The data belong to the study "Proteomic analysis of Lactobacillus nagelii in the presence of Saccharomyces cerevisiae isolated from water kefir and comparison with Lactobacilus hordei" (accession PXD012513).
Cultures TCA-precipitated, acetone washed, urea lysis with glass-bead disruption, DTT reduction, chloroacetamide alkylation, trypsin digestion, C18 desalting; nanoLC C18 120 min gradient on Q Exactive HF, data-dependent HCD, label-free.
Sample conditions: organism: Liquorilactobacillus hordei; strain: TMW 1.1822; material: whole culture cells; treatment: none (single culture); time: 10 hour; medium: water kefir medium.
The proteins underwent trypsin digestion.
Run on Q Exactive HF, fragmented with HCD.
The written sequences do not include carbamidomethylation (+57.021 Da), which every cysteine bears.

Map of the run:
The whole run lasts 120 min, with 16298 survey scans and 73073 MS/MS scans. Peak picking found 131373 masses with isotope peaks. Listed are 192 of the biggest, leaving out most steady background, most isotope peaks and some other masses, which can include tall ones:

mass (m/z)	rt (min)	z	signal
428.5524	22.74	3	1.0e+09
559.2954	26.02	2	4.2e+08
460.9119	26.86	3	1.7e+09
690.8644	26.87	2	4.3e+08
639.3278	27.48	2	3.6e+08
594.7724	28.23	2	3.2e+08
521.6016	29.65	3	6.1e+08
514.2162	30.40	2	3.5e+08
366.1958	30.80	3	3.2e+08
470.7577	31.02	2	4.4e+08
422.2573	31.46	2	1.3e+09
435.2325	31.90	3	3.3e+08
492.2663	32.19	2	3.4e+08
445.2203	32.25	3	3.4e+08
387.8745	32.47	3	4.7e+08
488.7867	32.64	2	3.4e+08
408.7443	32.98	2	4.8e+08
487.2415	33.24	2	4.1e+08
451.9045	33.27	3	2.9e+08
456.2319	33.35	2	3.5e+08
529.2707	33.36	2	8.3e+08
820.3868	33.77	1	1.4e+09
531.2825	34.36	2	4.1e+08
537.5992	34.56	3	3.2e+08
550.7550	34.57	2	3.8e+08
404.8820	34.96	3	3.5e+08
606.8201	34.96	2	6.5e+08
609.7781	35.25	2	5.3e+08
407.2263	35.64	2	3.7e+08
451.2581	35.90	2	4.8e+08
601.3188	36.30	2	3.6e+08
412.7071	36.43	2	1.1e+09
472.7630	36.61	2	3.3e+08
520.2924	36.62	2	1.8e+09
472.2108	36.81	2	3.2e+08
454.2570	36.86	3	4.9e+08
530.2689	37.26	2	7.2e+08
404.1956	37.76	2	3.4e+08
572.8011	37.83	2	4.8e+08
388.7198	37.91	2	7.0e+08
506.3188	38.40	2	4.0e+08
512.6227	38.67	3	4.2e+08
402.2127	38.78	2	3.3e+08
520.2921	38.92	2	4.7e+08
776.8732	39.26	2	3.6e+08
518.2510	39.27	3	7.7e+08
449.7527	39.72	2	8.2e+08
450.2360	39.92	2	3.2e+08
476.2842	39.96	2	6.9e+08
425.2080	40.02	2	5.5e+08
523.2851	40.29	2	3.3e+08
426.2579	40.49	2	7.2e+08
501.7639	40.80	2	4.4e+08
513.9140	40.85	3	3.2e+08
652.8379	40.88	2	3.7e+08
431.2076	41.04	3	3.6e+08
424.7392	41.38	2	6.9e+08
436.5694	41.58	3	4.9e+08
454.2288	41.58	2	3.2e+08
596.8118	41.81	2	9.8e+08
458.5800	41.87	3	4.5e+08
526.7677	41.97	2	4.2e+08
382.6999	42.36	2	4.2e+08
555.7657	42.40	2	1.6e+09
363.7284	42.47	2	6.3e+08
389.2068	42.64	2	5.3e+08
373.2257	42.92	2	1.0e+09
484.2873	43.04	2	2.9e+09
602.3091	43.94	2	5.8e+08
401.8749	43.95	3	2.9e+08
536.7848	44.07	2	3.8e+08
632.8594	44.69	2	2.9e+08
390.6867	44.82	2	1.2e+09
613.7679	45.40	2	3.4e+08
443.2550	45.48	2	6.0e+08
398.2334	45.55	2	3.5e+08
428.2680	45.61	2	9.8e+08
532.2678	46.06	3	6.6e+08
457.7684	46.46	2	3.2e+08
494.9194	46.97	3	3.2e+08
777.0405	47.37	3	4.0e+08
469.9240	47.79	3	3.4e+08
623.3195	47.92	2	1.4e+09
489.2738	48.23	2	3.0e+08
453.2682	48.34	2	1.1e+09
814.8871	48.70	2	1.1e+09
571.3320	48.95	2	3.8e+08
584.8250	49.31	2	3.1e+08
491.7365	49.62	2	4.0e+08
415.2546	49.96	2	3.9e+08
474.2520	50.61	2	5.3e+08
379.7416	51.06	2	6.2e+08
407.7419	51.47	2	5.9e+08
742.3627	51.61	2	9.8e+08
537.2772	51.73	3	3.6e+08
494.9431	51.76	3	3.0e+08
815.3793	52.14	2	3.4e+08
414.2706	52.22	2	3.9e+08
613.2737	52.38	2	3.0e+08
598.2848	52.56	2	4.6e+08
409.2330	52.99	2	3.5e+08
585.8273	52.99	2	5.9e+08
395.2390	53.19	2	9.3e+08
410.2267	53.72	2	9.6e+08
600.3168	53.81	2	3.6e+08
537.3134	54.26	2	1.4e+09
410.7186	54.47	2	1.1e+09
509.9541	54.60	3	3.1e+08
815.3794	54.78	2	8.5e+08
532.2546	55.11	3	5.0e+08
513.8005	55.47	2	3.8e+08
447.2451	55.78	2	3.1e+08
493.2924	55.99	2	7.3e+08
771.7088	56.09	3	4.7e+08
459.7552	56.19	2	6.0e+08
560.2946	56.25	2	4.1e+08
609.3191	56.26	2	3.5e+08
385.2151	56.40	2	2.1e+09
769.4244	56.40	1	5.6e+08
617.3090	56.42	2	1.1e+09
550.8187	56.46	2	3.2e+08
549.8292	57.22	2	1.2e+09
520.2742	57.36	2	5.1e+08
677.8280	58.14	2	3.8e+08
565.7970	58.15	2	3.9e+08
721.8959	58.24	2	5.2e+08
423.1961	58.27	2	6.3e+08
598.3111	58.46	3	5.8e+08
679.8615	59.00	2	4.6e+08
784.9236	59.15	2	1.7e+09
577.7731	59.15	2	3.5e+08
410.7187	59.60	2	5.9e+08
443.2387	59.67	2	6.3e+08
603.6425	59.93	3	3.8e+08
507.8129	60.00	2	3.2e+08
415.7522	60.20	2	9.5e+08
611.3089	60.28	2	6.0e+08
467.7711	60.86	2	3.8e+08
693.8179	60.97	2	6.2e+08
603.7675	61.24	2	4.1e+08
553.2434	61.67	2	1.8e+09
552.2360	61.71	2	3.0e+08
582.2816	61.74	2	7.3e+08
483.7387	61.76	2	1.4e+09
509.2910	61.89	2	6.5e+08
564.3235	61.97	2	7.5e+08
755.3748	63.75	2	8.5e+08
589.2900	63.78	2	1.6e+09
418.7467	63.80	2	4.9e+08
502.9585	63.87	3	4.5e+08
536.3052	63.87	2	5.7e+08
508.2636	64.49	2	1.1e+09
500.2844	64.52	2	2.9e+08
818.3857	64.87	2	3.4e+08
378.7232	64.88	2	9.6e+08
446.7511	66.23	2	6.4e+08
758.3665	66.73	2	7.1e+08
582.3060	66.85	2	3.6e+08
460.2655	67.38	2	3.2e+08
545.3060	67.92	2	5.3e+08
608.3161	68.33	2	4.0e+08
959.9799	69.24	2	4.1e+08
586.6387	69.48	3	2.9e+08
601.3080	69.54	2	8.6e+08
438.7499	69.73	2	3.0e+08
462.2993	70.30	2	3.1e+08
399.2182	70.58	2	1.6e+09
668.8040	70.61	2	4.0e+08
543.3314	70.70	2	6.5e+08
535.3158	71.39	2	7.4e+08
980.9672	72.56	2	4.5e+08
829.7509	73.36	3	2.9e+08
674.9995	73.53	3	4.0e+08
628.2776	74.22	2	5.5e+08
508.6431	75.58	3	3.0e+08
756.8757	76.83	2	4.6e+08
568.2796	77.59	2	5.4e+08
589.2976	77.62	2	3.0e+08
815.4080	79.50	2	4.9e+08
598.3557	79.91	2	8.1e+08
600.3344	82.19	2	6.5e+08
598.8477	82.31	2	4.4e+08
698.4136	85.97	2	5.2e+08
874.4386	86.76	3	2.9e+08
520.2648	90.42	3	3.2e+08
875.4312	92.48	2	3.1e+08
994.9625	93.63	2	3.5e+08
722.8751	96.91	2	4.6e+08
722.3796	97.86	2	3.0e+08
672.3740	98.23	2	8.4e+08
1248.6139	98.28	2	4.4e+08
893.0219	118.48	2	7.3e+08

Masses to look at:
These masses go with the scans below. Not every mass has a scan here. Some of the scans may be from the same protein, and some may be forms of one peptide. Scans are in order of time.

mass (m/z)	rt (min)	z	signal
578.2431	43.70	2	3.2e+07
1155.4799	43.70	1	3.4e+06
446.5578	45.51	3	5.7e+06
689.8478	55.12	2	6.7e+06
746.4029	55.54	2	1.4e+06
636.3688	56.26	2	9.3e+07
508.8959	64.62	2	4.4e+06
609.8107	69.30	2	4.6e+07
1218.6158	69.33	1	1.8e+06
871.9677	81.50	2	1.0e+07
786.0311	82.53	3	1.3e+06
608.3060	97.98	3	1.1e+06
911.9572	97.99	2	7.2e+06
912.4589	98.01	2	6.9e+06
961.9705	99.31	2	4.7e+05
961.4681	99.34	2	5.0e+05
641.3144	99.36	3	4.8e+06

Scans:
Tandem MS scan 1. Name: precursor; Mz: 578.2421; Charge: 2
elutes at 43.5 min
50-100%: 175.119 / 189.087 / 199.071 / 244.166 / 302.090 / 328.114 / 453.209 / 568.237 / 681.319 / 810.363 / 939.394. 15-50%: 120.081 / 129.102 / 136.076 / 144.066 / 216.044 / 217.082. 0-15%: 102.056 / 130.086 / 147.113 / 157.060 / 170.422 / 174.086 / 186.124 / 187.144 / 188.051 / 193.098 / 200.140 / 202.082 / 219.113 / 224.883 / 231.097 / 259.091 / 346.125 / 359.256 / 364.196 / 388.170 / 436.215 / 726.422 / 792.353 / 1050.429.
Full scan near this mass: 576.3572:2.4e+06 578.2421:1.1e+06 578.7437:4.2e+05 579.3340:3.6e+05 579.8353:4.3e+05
Sequence: DTEELDYDR (prob. 99%)
Protein: Serine hydroxymethyltransferase (glyA, A0A3Q8CTA1, Liquorilactobacillus hordei)
Annotation:
102.056 imm. E
136.076 imm. Y
175.119 y(1)
189.087 a(2)
199.071 b(2)-H2O
217.082 b(2)
231.097 internal-TE
259.091 internal-EE
328.114 b(3)-H2O
346.125 b(3)
453.209 y(3)
568.237 y(4)
681.319 y(5)
792.353 y(6)-H2O
810.363 y(6)

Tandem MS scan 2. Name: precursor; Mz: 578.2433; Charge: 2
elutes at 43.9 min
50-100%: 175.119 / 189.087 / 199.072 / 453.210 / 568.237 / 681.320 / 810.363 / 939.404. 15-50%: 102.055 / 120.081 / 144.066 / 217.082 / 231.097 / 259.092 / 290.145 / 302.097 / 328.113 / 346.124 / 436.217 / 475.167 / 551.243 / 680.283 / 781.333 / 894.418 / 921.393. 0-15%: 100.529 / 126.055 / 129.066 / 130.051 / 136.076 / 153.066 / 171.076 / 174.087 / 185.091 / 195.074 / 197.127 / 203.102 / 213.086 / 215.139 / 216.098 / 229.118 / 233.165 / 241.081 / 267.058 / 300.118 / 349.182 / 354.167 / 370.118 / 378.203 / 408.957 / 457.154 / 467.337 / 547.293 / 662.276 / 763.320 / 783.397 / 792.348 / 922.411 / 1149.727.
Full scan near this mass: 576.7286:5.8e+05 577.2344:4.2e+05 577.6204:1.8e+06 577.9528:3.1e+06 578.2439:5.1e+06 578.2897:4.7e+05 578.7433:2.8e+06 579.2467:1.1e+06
The same precursor as scan 1 and at about the same time. The peaks in common include that scan's b(2), b(3), y(1), y(3), y(4), y(5) and y(6).
Sequence: DTEELDYDR (prob. 99%)
Protein: Serine hydroxymethyltransferase (glyA, A0A3Q8CTA1, Liquorilactobacillus hordei)
Annotation:
102.055 imm. E
136.076 imm. Y
175.119 y(1)
189.087 a(2)
199.072 b(2)-H2O
203.102 internal-TE-CO
213.086 internal-TE-H2O
217.082 b(2)
229.118 internal-LD
231.097 internal-TE
241.081 internal-EE-H2O
259.092 internal-EE
290.145 y(2)
328.113 b(3)-H2O
346.124 b(3)
453.210 y(3)
457.154 b(4)-H2O
475.167 b(4)
568.237 y(4)
681.320 y(5)
792.348 y(6)-H2O
810.363 y(6)
921.393 y(7)-H2O
939.404 y(7)

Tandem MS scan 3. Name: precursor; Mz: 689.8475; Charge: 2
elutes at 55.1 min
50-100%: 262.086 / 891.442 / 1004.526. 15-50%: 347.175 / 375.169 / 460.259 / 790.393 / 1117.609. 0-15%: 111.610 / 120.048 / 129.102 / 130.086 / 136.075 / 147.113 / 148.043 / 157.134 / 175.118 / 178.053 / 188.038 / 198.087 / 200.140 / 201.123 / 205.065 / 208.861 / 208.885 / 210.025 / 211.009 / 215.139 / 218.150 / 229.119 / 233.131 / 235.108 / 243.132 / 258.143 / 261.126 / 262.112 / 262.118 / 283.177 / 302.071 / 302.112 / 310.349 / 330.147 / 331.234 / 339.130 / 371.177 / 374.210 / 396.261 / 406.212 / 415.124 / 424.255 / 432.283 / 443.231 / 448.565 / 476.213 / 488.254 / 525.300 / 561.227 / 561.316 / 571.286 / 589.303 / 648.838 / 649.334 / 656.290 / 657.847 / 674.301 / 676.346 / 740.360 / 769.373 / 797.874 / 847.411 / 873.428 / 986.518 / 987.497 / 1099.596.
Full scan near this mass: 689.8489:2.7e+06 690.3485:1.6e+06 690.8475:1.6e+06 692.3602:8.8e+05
Sequence: GGM[Oxidation]ILTNDETLAK (prob. 99%)
Protein: Serine hydroxymethyltransferase (glyA, A0A3Q8CTA1, Liquorilactobacillus hordei)
Annotation:
129.102 y(1)-H2O
130.086 y(1)-NH3
147.113 y(1)
198.087 b(3)-CH4SO
200.140 y(2)-H2O
201.123 y(2)-NH3
205.065 internal-GM[Oxidation]
215.139 internal-LT
218.150 y(2)
233.131 internal-M[Oxidation]I-CO
261.126 internal-M[Oxidation]I
262.086 b(3)
331.234 y(3)
347.175 a(4)
374.210 internal-M[Oxidation]IL
375.169 b(4)
424.255 b(5)-CH4SO
432.283 y(4)
460.259 a(5)
488.254 b(5)
525.300 b(6)-CH4SO
571.286 b(6)-H2O
589.303 b(6)
657.847 prec-CH4SO++
676.346 y(6)
790.393 y(7)
873.428 y(8)-H2O
891.442 y(8)
986.518 y(9)-H2O
987.497 y(9)-NH3
1004.526 y(9)
1099.596 y(10)-H2O
1117.609 y(10)

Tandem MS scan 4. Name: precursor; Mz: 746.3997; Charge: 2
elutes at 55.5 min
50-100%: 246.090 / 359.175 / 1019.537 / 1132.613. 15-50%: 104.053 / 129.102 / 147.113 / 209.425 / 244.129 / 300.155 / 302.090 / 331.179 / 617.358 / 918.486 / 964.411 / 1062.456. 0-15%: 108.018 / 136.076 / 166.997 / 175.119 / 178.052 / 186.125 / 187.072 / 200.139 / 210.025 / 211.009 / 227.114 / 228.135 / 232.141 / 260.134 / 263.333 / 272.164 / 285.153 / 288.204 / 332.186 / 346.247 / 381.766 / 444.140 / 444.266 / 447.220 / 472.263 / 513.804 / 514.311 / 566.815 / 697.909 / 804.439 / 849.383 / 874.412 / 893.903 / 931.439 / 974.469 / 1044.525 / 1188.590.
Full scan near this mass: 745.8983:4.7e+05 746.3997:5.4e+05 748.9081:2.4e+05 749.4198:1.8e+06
Sequence: GGMILTNDETLAKK picked at isotope +1 (prob. 99%)
Protein: Serine hydroxymethyltransferase (glyA, A0A3Q8CTA1, Liquorilactobacillus hordei)
Annotation:
104.053 imm. M
129.102 y(1)-H2O
147.113 y(1)
200.139 internal-AK
246.090 b(3)
331.179 a(4)
346.247 y(3)
359.175 b(4)
444.266 a(5)
472.263 b(5)
566.815 y(10)++
804.439 y(7)
918.486 y(8)
1019.537 y(9)
1132.613 y(10)

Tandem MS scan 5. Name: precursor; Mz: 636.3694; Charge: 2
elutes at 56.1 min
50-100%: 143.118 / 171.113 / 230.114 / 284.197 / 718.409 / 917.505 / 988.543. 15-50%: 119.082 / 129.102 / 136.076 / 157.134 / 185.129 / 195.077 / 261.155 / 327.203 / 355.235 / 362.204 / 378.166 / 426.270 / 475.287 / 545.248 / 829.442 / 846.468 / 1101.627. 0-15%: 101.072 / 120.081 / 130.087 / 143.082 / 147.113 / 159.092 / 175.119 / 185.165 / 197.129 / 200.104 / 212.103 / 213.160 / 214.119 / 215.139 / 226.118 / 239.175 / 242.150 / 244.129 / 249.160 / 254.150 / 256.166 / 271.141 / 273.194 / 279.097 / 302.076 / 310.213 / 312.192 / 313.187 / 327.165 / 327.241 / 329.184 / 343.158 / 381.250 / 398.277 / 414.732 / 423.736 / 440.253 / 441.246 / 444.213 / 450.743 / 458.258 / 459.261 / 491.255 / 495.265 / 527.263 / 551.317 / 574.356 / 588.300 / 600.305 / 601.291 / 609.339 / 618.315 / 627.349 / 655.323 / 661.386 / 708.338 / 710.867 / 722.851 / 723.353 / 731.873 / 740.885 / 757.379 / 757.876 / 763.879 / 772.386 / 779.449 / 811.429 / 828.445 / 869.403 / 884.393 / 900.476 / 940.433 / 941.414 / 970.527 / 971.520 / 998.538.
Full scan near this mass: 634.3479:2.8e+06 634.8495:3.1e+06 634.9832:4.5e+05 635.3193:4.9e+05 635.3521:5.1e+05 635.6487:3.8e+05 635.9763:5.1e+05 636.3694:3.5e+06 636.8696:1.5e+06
Sequence: AVLAAQGSVLTNK (prob. 99%)
Protein: Serine hydroxymethyltransferase (glyA, A0A3Q8CTA1, Liquorilactobacillus hordei)
Annotation:
101.072 imm. Q
129.102 y(1)-H2O
130.087 y(1)-NH3
143.082 internal-AA
143.118 a(2)
147.113 y(1)
157.134 internal-LA-CO
171.113 b(2)
185.129 internal-LA
185.165 internal-VL-CO
197.129 internal-LT-H2O
200.104 internal-AQ
213.160 internal-VL
215.139 internal-LT
244.129 y(2)-NH3
256.166 internal-LAA
261.155 y(2)
271.141 internal-AAQ
284.197 b(3)
327.241 a(4)
329.184 internal-LTN
355.235 b(4)
362.204 y(3)
398.277 a(5)
414.732 y(8)-H2O++
423.736 y(8)++
426.270 b(5)
450.743 y(9)-NH3++
458.258 y(4)-NH3
459.261 y(9)++
475.287 y(4)
551.317 y(11)++
574.356 y(5)
661.386 y(6)
718.409 y(7)
779.449 b(9)-H2O
829.442 y(8)-NH3
846.468 y(8)
900.476 y(9)-NH3
917.505 y(9)
970.527 y(10)-H2O
971.520 y(10)-NH3
988.543 y(10)
1101.627 y(11)

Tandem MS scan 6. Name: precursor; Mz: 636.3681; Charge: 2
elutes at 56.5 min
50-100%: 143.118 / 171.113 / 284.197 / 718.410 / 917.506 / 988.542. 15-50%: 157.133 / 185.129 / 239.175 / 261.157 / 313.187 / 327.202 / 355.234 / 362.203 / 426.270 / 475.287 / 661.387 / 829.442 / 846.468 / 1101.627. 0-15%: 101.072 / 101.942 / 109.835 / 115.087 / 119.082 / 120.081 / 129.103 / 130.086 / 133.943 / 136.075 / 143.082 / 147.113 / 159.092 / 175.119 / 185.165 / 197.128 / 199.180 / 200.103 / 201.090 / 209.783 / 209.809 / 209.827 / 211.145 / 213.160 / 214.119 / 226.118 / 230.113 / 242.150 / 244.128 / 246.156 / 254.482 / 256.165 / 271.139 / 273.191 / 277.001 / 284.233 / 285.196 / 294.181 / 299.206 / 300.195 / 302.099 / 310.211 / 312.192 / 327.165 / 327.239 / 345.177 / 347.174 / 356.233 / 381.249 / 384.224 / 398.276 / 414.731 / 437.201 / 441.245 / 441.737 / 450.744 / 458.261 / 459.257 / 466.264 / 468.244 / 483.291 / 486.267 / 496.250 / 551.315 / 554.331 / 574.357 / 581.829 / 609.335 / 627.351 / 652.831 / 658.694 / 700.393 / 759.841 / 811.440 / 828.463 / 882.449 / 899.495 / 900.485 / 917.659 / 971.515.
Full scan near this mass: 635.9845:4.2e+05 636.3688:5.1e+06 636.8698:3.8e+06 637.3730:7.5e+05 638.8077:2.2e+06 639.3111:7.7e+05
The same precursor as scan 5 and at about the same time. Recurring here: scan 5's y(6), y(7), y(8), y(9), y(9)++, y(10), y(11) and y(11)++.
Sequence: AVLAAQGSVLTNK (prob. 99%)
Protein: Serine hydroxymethyltransferase (glyA, A0A3Q8CTA1, Liquorilactobacillus hordei)
Annotation:
101.072 imm. Q
115.087 internal-AA-CO
129.103 y(1)-H2O
130.086 y(1)-NH3
143.082 internal-AA
143.118 a(2)
147.113 y(1)
157.133 internal-LA-CO
171.113 b(2)
185.129 internal-LA
185.165 internal-VL-CO
200.103 internal-AQ
213.160 internal-VL
244.128 y(2)-NH3
256.165 internal-LAA
261.157 y(2)
271.139 internal-AAQ
284.197 b(3)
327.239 a(4)
345.177 y(3)-NH3
355.234 b(4)
362.203 y(3)
384.224 internal-LAAQ
398.276 a(5)
414.731 y(8)-H2O++
426.270 b(5)
450.744 y(9)-NH3++
458.261 y(4)-NH3
459.257 y(9)++
475.287 y(4)
551.315 y(11)++
554.331 b(6)
574.357 y(5)
661.387 y(6)
700.393 y(7)-H2O
718.410 y(7)
828.463 y(8)-H2O
829.442 y(8)-NH3
846.468 y(8)
899.495 y(9)-H2O
900.485 y(9)-NH3
917.506 y(9)
971.515 y(10)-NH3
988.542 y(10)
1101.627 y(11)

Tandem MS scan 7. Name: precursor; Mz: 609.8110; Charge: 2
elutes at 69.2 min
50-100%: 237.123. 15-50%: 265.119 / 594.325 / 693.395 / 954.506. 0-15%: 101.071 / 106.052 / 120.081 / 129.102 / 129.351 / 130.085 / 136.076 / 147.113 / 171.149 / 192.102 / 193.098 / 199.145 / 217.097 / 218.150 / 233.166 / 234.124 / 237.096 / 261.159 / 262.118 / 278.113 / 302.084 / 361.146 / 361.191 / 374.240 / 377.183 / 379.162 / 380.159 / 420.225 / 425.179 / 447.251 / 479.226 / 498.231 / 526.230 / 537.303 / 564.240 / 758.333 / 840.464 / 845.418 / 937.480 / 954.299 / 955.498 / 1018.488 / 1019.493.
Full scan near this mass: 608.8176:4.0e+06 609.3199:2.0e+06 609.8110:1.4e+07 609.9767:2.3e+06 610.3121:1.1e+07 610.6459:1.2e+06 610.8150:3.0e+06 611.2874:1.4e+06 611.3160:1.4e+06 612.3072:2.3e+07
Sequence: TYNFVGYGVAK (prob. 99%)
Protein: Serine hydroxymethyltransferase (glyA, A0A3Q8CTA1, Liquorilactobacillus hordei)
Annotation:
120.081 imm. F
129.102 y(1)-H2O
130.085 y(1)-NH3
136.076 imm. Y
147.113 y(1)
218.150 y(2)
234.124 internal-NF-CO
237.123 a(2)
262.118 internal-NF
265.119 b(2)
278.113 internal-YN
374.240 y(4)
377.183 internal-VGYG
379.162 b(3)
425.179 internal-YNF
526.230 b(4)
537.303 y(5)
594.325 y(6)
693.395 y(7)
840.464 y(8)
937.480 y(9)-NH3
954.506 y(9)

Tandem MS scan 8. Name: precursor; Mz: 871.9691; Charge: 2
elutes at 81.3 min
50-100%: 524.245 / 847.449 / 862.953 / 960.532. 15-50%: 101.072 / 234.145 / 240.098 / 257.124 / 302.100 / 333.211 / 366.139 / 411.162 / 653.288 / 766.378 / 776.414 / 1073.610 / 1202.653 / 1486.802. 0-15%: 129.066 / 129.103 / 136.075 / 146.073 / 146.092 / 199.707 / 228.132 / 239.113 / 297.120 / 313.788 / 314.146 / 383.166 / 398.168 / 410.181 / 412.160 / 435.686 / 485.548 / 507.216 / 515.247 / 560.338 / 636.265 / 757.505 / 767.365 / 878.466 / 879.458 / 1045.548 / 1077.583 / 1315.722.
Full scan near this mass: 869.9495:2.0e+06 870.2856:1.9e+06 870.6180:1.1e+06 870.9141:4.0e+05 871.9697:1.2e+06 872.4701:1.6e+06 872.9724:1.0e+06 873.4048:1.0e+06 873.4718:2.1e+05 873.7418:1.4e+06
Sequence: QQGNLELIASENIVSK (prob. 99%)
Protein: Serine hydroxymethyltransferase (glyA, A0A3Q8CTA1, Liquorilactobacillus hordei)
Annotation:
101.072 a(1)
129.103 y(1)-H2O
228.132 internal-NL
234.145 y(2)
239.113 b(2)-H2O
240.098 b(2)-NH3
257.124 b(2)
297.120 b(3)-NH3
314.146 b(3)
333.211 y(3)
410.181 b(4)-H2O
411.162 b(4)-NH3
524.245 b(5)-NH3
560.338 y(5)
653.288 b(6)-NH3
766.378 b(7)-NH3
776.414 y(7)
847.449 y(8)
862.953 prec-H2O++
878.466 b(8)-H2O
879.458 b(8)-NH3
960.532 y(9)
1073.610 y(10)
1202.653 y(11)
1315.722 y(12)
1486.802 y(14)

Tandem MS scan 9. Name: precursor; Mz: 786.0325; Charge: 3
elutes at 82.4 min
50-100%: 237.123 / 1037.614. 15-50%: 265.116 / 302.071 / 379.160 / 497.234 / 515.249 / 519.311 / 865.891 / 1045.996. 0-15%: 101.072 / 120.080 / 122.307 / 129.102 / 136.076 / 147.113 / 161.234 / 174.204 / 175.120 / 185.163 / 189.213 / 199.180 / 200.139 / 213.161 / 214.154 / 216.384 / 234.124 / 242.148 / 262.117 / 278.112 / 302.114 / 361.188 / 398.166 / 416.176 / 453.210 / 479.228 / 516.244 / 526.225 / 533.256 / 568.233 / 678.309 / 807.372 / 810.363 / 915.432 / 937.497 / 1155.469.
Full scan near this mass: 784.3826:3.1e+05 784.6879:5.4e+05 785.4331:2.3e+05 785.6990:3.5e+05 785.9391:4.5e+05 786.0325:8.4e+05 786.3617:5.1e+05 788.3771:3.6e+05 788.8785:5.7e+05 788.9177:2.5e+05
Sequence: TYNFVGYGVAKDTEELDYDR picked at isotope +1 (prob. 90%)
Protein: Serine hydroxymethyltransferase (glyA, A0A3Q8CTA1, Liquorilactobacillus hordei)
Annotation:
120.080 imm. F
136.076 imm. Y
175.120 y(1)
237.123 a(2)
265.116 b(2)
278.112 internal-GYG
361.188 internal-NFV
379.160 b(3)
453.210 y(3)
526.225 b(4)
568.233 y(4)
810.363 y(6)
865.891 y(15)++
915.432 y(16)++
1045.996 y(18)++
1155.469 y(9)

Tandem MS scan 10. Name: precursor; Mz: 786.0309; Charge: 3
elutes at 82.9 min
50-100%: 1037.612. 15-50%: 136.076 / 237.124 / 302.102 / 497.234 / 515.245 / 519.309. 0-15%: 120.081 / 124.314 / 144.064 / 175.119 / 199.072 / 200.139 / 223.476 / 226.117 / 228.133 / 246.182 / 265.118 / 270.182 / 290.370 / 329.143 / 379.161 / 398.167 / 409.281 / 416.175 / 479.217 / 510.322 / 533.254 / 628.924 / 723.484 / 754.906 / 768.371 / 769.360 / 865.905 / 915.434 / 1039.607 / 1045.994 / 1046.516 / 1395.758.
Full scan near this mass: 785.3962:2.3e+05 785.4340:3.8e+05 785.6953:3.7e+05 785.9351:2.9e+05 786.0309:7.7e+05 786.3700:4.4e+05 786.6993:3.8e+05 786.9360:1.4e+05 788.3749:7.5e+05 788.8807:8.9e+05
Sequence: TYNFVGYGVAKDTEELDYDR picked at isotope +1 (prob. 85%)
Protein: Serine hydroxymethyltransferase (glyA, A0A3Q8CTA1, Liquorilactobacillus hordei)
Annotation:
120.081 imm. F
136.076 imm. Y
175.119 y(1)
228.133 internal-GVA
237.124 a(2)
265.118 b(2)
379.161 b(3)
865.905 y(15)++
915.434 y(16)++
1045.994 y(18)++

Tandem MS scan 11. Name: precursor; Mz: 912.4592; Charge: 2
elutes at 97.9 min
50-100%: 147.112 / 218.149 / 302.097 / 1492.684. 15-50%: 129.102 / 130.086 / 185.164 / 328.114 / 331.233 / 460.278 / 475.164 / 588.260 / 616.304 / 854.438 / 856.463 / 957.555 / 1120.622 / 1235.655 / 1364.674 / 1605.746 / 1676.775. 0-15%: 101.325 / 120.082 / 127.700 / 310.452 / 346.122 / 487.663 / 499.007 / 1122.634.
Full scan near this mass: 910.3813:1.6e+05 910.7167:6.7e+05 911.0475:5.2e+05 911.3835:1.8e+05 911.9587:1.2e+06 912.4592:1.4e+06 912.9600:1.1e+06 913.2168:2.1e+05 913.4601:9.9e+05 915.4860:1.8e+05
Sequence: DTEELDYDRILELAK picked at isotope +1 (prob. 99%)
Protein: Serine hydroxymethyltransferase (glyA, A0A3Q8CTA1, Liquorilactobacillus hordei)
Annotation:
129.102 y(1)-H2O
130.086 y(1)-NH3
147.112 y(1)
218.149 y(2)
328.114 b(3)-H2O
331.233 y(3)
346.122 b(3)
460.278 y(4)
475.164 b(4)
588.260 b(5)
854.438 y(14)++
957.555 y(8)
1120.622 y(9)
1235.655 y(10)
1492.684 b(12)
1605.746 b(13)
1676.775 b(14)

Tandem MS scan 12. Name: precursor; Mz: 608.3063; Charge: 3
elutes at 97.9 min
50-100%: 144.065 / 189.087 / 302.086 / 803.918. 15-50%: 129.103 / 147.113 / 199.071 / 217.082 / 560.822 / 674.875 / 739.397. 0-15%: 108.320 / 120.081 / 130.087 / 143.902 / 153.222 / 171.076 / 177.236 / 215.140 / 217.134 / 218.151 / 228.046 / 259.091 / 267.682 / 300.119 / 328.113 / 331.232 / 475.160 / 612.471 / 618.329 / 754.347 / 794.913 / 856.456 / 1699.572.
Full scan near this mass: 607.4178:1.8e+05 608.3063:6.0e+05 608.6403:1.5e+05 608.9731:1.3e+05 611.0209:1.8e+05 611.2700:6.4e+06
Sequence: DTEELDYDRILELAK (prob. 99%)
Protein: Serine hydroxymethyltransferase (glyA, A0A3Q8CTA1, Liquorilactobacillus hordei)
Annotation:
129.103 y(1)-H2O
130.087 y(1)-NH3
147.113 y(1)
189.087 a(2)
199.071 b(2)-H2O
217.082 b(2)
218.151 y(2)
259.091 internal-EE
328.113 b(3)-H2O
331.232 y(3)
475.160 b(4)
560.822 y(9)++
618.329 y(10)++
674.875 y(11)++
739.397 y(12)++
794.913 y(13)-H2O++
803.918 y(13)++

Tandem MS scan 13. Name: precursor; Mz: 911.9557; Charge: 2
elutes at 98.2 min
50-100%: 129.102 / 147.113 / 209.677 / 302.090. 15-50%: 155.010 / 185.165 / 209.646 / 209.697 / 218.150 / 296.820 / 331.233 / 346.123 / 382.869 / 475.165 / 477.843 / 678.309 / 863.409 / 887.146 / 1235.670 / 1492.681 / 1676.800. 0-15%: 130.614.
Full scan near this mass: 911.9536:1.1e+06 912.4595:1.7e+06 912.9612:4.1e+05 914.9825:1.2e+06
The same neutral mass as scan 12, at another charge and at about the same time. Shared peaks include scan 12's b(4), y(1), y(2) and y(3).
Sequence: DTEELDYDRILELAK (prob. 90%)
Protein: Serine hydroxymethyltransferase (glyA, A0A3Q8CTA1, Liquorilactobacillus hordei)
Annotation:
129.102 y(1)-H2O
147.113 y(1)
218.150 y(2)
331.233 y(3)
346.123 b(3)
475.165 b(4)
1235.670 y(10)
1492.681 b(12)
1676.800 b(14)

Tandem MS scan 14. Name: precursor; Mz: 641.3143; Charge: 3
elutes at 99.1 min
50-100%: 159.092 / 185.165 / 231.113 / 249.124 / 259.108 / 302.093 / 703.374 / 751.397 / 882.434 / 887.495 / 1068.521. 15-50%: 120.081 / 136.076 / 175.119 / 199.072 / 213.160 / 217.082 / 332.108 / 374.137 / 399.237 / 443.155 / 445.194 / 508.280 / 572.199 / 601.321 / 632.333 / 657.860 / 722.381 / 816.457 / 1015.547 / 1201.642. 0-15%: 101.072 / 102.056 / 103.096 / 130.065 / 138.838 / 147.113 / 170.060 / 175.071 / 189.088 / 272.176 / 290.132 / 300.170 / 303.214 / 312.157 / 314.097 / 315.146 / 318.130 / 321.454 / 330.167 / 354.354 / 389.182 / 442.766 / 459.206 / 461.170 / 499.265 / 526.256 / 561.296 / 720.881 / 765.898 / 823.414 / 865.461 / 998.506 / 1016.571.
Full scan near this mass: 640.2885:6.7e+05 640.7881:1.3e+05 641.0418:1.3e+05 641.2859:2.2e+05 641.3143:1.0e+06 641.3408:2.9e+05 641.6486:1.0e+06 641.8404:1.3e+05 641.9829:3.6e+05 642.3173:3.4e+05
Sequence: EFDSELWQAIAAEEKR (prob. 99%)
Protein: Serine hydroxymethyltransferase (glyA, A0A3Q8CTA1, Liquorilactobacillus hordei)
Annotation:
101.072 imm. Q
102.056 a(1)
120.081 imm. F
159.092 imm. W
175.119 y(1)
189.088 internal-SE-CO
199.072 internal-SE-H2O
217.082 internal-SE
249.124 a(2)
259.108 b(2)-H2O
272.176 internal-LW-CO
300.170 internal-LW
303.214 y(2)
312.157 internal-SEL-H2O
314.097 internal-DSE-H2O
315.146 internal-WQ
330.167 internal-SEL
332.108 internal-DSE
374.137 b(3)-H2O
445.194 internal-DSEL
461.170 b(4)-H2O
499.265 internal-LWQA
508.280 y(9)++
561.296 y(4)
601.321 y(10)++
632.333 y(5)
657.860 y(11)++
703.374 y(6)
722.381 y(12)++
765.898 y(13)++
816.457 y(7)
823.414 y(14)++
887.495 y(8)
1015.547 y(9)
1201.642 y(10)
Another precursor seems to contribute: LVWMGGTFLEK, charge 2, m/z 640.84; its peaks: y(1) 147.113, b(2) 213.160, b(3) 399.237, y(7) 751.397, y(8) 882.434, y(9) 1068.521

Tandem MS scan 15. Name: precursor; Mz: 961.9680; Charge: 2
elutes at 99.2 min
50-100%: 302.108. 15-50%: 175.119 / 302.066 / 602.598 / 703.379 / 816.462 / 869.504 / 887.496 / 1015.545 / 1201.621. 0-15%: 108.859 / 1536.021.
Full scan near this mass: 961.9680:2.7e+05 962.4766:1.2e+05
Sequence: EFDSELWQAIAAEEKR picked at isotope +1 (prob. 90%)
Protein: Serine hydroxymethyltransferase (glyA, A0A3Q8CTA1, Liquorilactobacillus hordei)
Annotation:
175.119 y(1)
703.379 y(6)
816.462 y(7)
887.496 y(8)
1015.545 y(9)
1201.621 y(10)

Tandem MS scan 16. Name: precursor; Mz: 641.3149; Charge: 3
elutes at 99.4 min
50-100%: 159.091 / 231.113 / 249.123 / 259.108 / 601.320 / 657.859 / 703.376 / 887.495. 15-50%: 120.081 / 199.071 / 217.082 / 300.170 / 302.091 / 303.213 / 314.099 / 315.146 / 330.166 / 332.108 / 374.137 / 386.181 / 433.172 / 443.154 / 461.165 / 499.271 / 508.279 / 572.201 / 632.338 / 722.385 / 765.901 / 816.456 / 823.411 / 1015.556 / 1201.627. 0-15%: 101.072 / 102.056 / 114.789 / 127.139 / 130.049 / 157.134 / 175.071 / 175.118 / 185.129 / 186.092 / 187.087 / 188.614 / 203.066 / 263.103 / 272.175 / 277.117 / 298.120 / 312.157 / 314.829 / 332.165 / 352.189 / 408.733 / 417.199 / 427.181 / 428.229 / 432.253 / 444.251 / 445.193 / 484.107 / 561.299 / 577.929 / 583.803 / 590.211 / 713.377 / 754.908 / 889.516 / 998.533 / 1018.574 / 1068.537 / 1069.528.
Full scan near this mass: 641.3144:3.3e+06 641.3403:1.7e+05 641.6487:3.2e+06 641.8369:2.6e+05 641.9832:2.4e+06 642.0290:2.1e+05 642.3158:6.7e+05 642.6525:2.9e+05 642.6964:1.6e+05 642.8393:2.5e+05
The same precursor as scan 14 and at about the same time. Shared peaks include scan 14's y(9), y(9)++, y(10), y(10)++, y(11)++, y(12)++, y(13)++ and y(14)++.
Sequence: EFDSELWQAIAAEEKR (prob. 99%)
Protein: Serine hydroxymethyltransferase (glyA, A0A3Q8CTA1, Liquorilactobacillus hordei)
Annotation:
101.072 imm. Q
102.056 a(1)
120.081 imm. F
157.134 internal-AI-CO
159.091 imm. W
175.071 internal-DS-CO
175.118 y(1)
185.129 internal-AI
199.071 internal-SE-H2O
203.066 internal-DS
217.082 internal-SE
249.123 a(2)
259.108 b(2)-H2O
263.103 internal-FD
272.175 internal-LW-CO
277.117 b(2)
300.170 internal-LW
303.213 y(2)
312.157 internal-SEL-H2O
314.099 internal-DSE-H2O
315.146 internal-WQ
330.166 internal-SEL
332.108 internal-DSE
352.189 y(6)++
374.137 b(3)-H2O
386.181 internal-WQA
408.733 y(7)++
428.229 internal-LWQ
432.253 y(3)
444.251 y(8)++
445.193 internal-DSEL
461.165 b(4)-H2O
499.271 y(9)-H2O++
508.279 y(9)++
561.299 y(4)
590.211 b(5)-H2O
601.320 y(10)++
632.338 y(5)
657.859 y(11)++
703.376 y(6)
713.377 y(12)-H2O++
722.385 y(12)++
765.901 y(13)++
816.456 y(7)
823.411 y(14)++
887.495 y(8)
998.533 y(9)-NH3
1015.556 y(9)
1201.627 y(10)

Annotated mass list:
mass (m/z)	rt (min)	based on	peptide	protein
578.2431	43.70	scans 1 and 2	DTEELDYDR	glyA
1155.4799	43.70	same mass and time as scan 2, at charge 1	DTEELDYDR	glyA
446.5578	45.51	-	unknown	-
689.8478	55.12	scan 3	GGM[Oxidation]ILTNDETLAK	glyA
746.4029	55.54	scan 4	GGMILTNDETLAKK picked at isotope +1	glyA
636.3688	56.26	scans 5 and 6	AVLAAQGSVLTNK	glyA
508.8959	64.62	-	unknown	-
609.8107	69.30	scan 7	TYNFVGYGVAK	glyA
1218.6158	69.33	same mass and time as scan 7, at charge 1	TYNFVGYGVAK	glyA
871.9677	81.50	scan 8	QQGNLELIASENIVSK	glyA
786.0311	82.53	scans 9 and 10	TYNFVGYGVAKDTEELDYDR picked at isotope +1	glyA
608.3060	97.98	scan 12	DTEELDYDRILELAK	glyA
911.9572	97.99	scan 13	DTEELDYDRILELAK	glyA
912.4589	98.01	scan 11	DTEELDYDRILELAK picked at isotope +1	glyA
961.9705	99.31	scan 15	EFDSELWQAIAAEEKR picked at isotope +1	glyA
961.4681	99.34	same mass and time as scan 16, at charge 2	EFDSELWQAIAAEEKR	glyA
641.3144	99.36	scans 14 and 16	EFDSELWQAIAAEEKR	glyA

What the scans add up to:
- Scans 1, 2, 3, 4, 5, 6, 7, 8, 9, 10, 11, 12, 13, 14, 15 and 16: 9 peptides of Serine hydroxymethyltransferase (glyA, A0A3Q8CTA1, Liquorilactobacillus hordei). These scans cover residues 5-49, 134-159 and 232-245 of its 417 residues.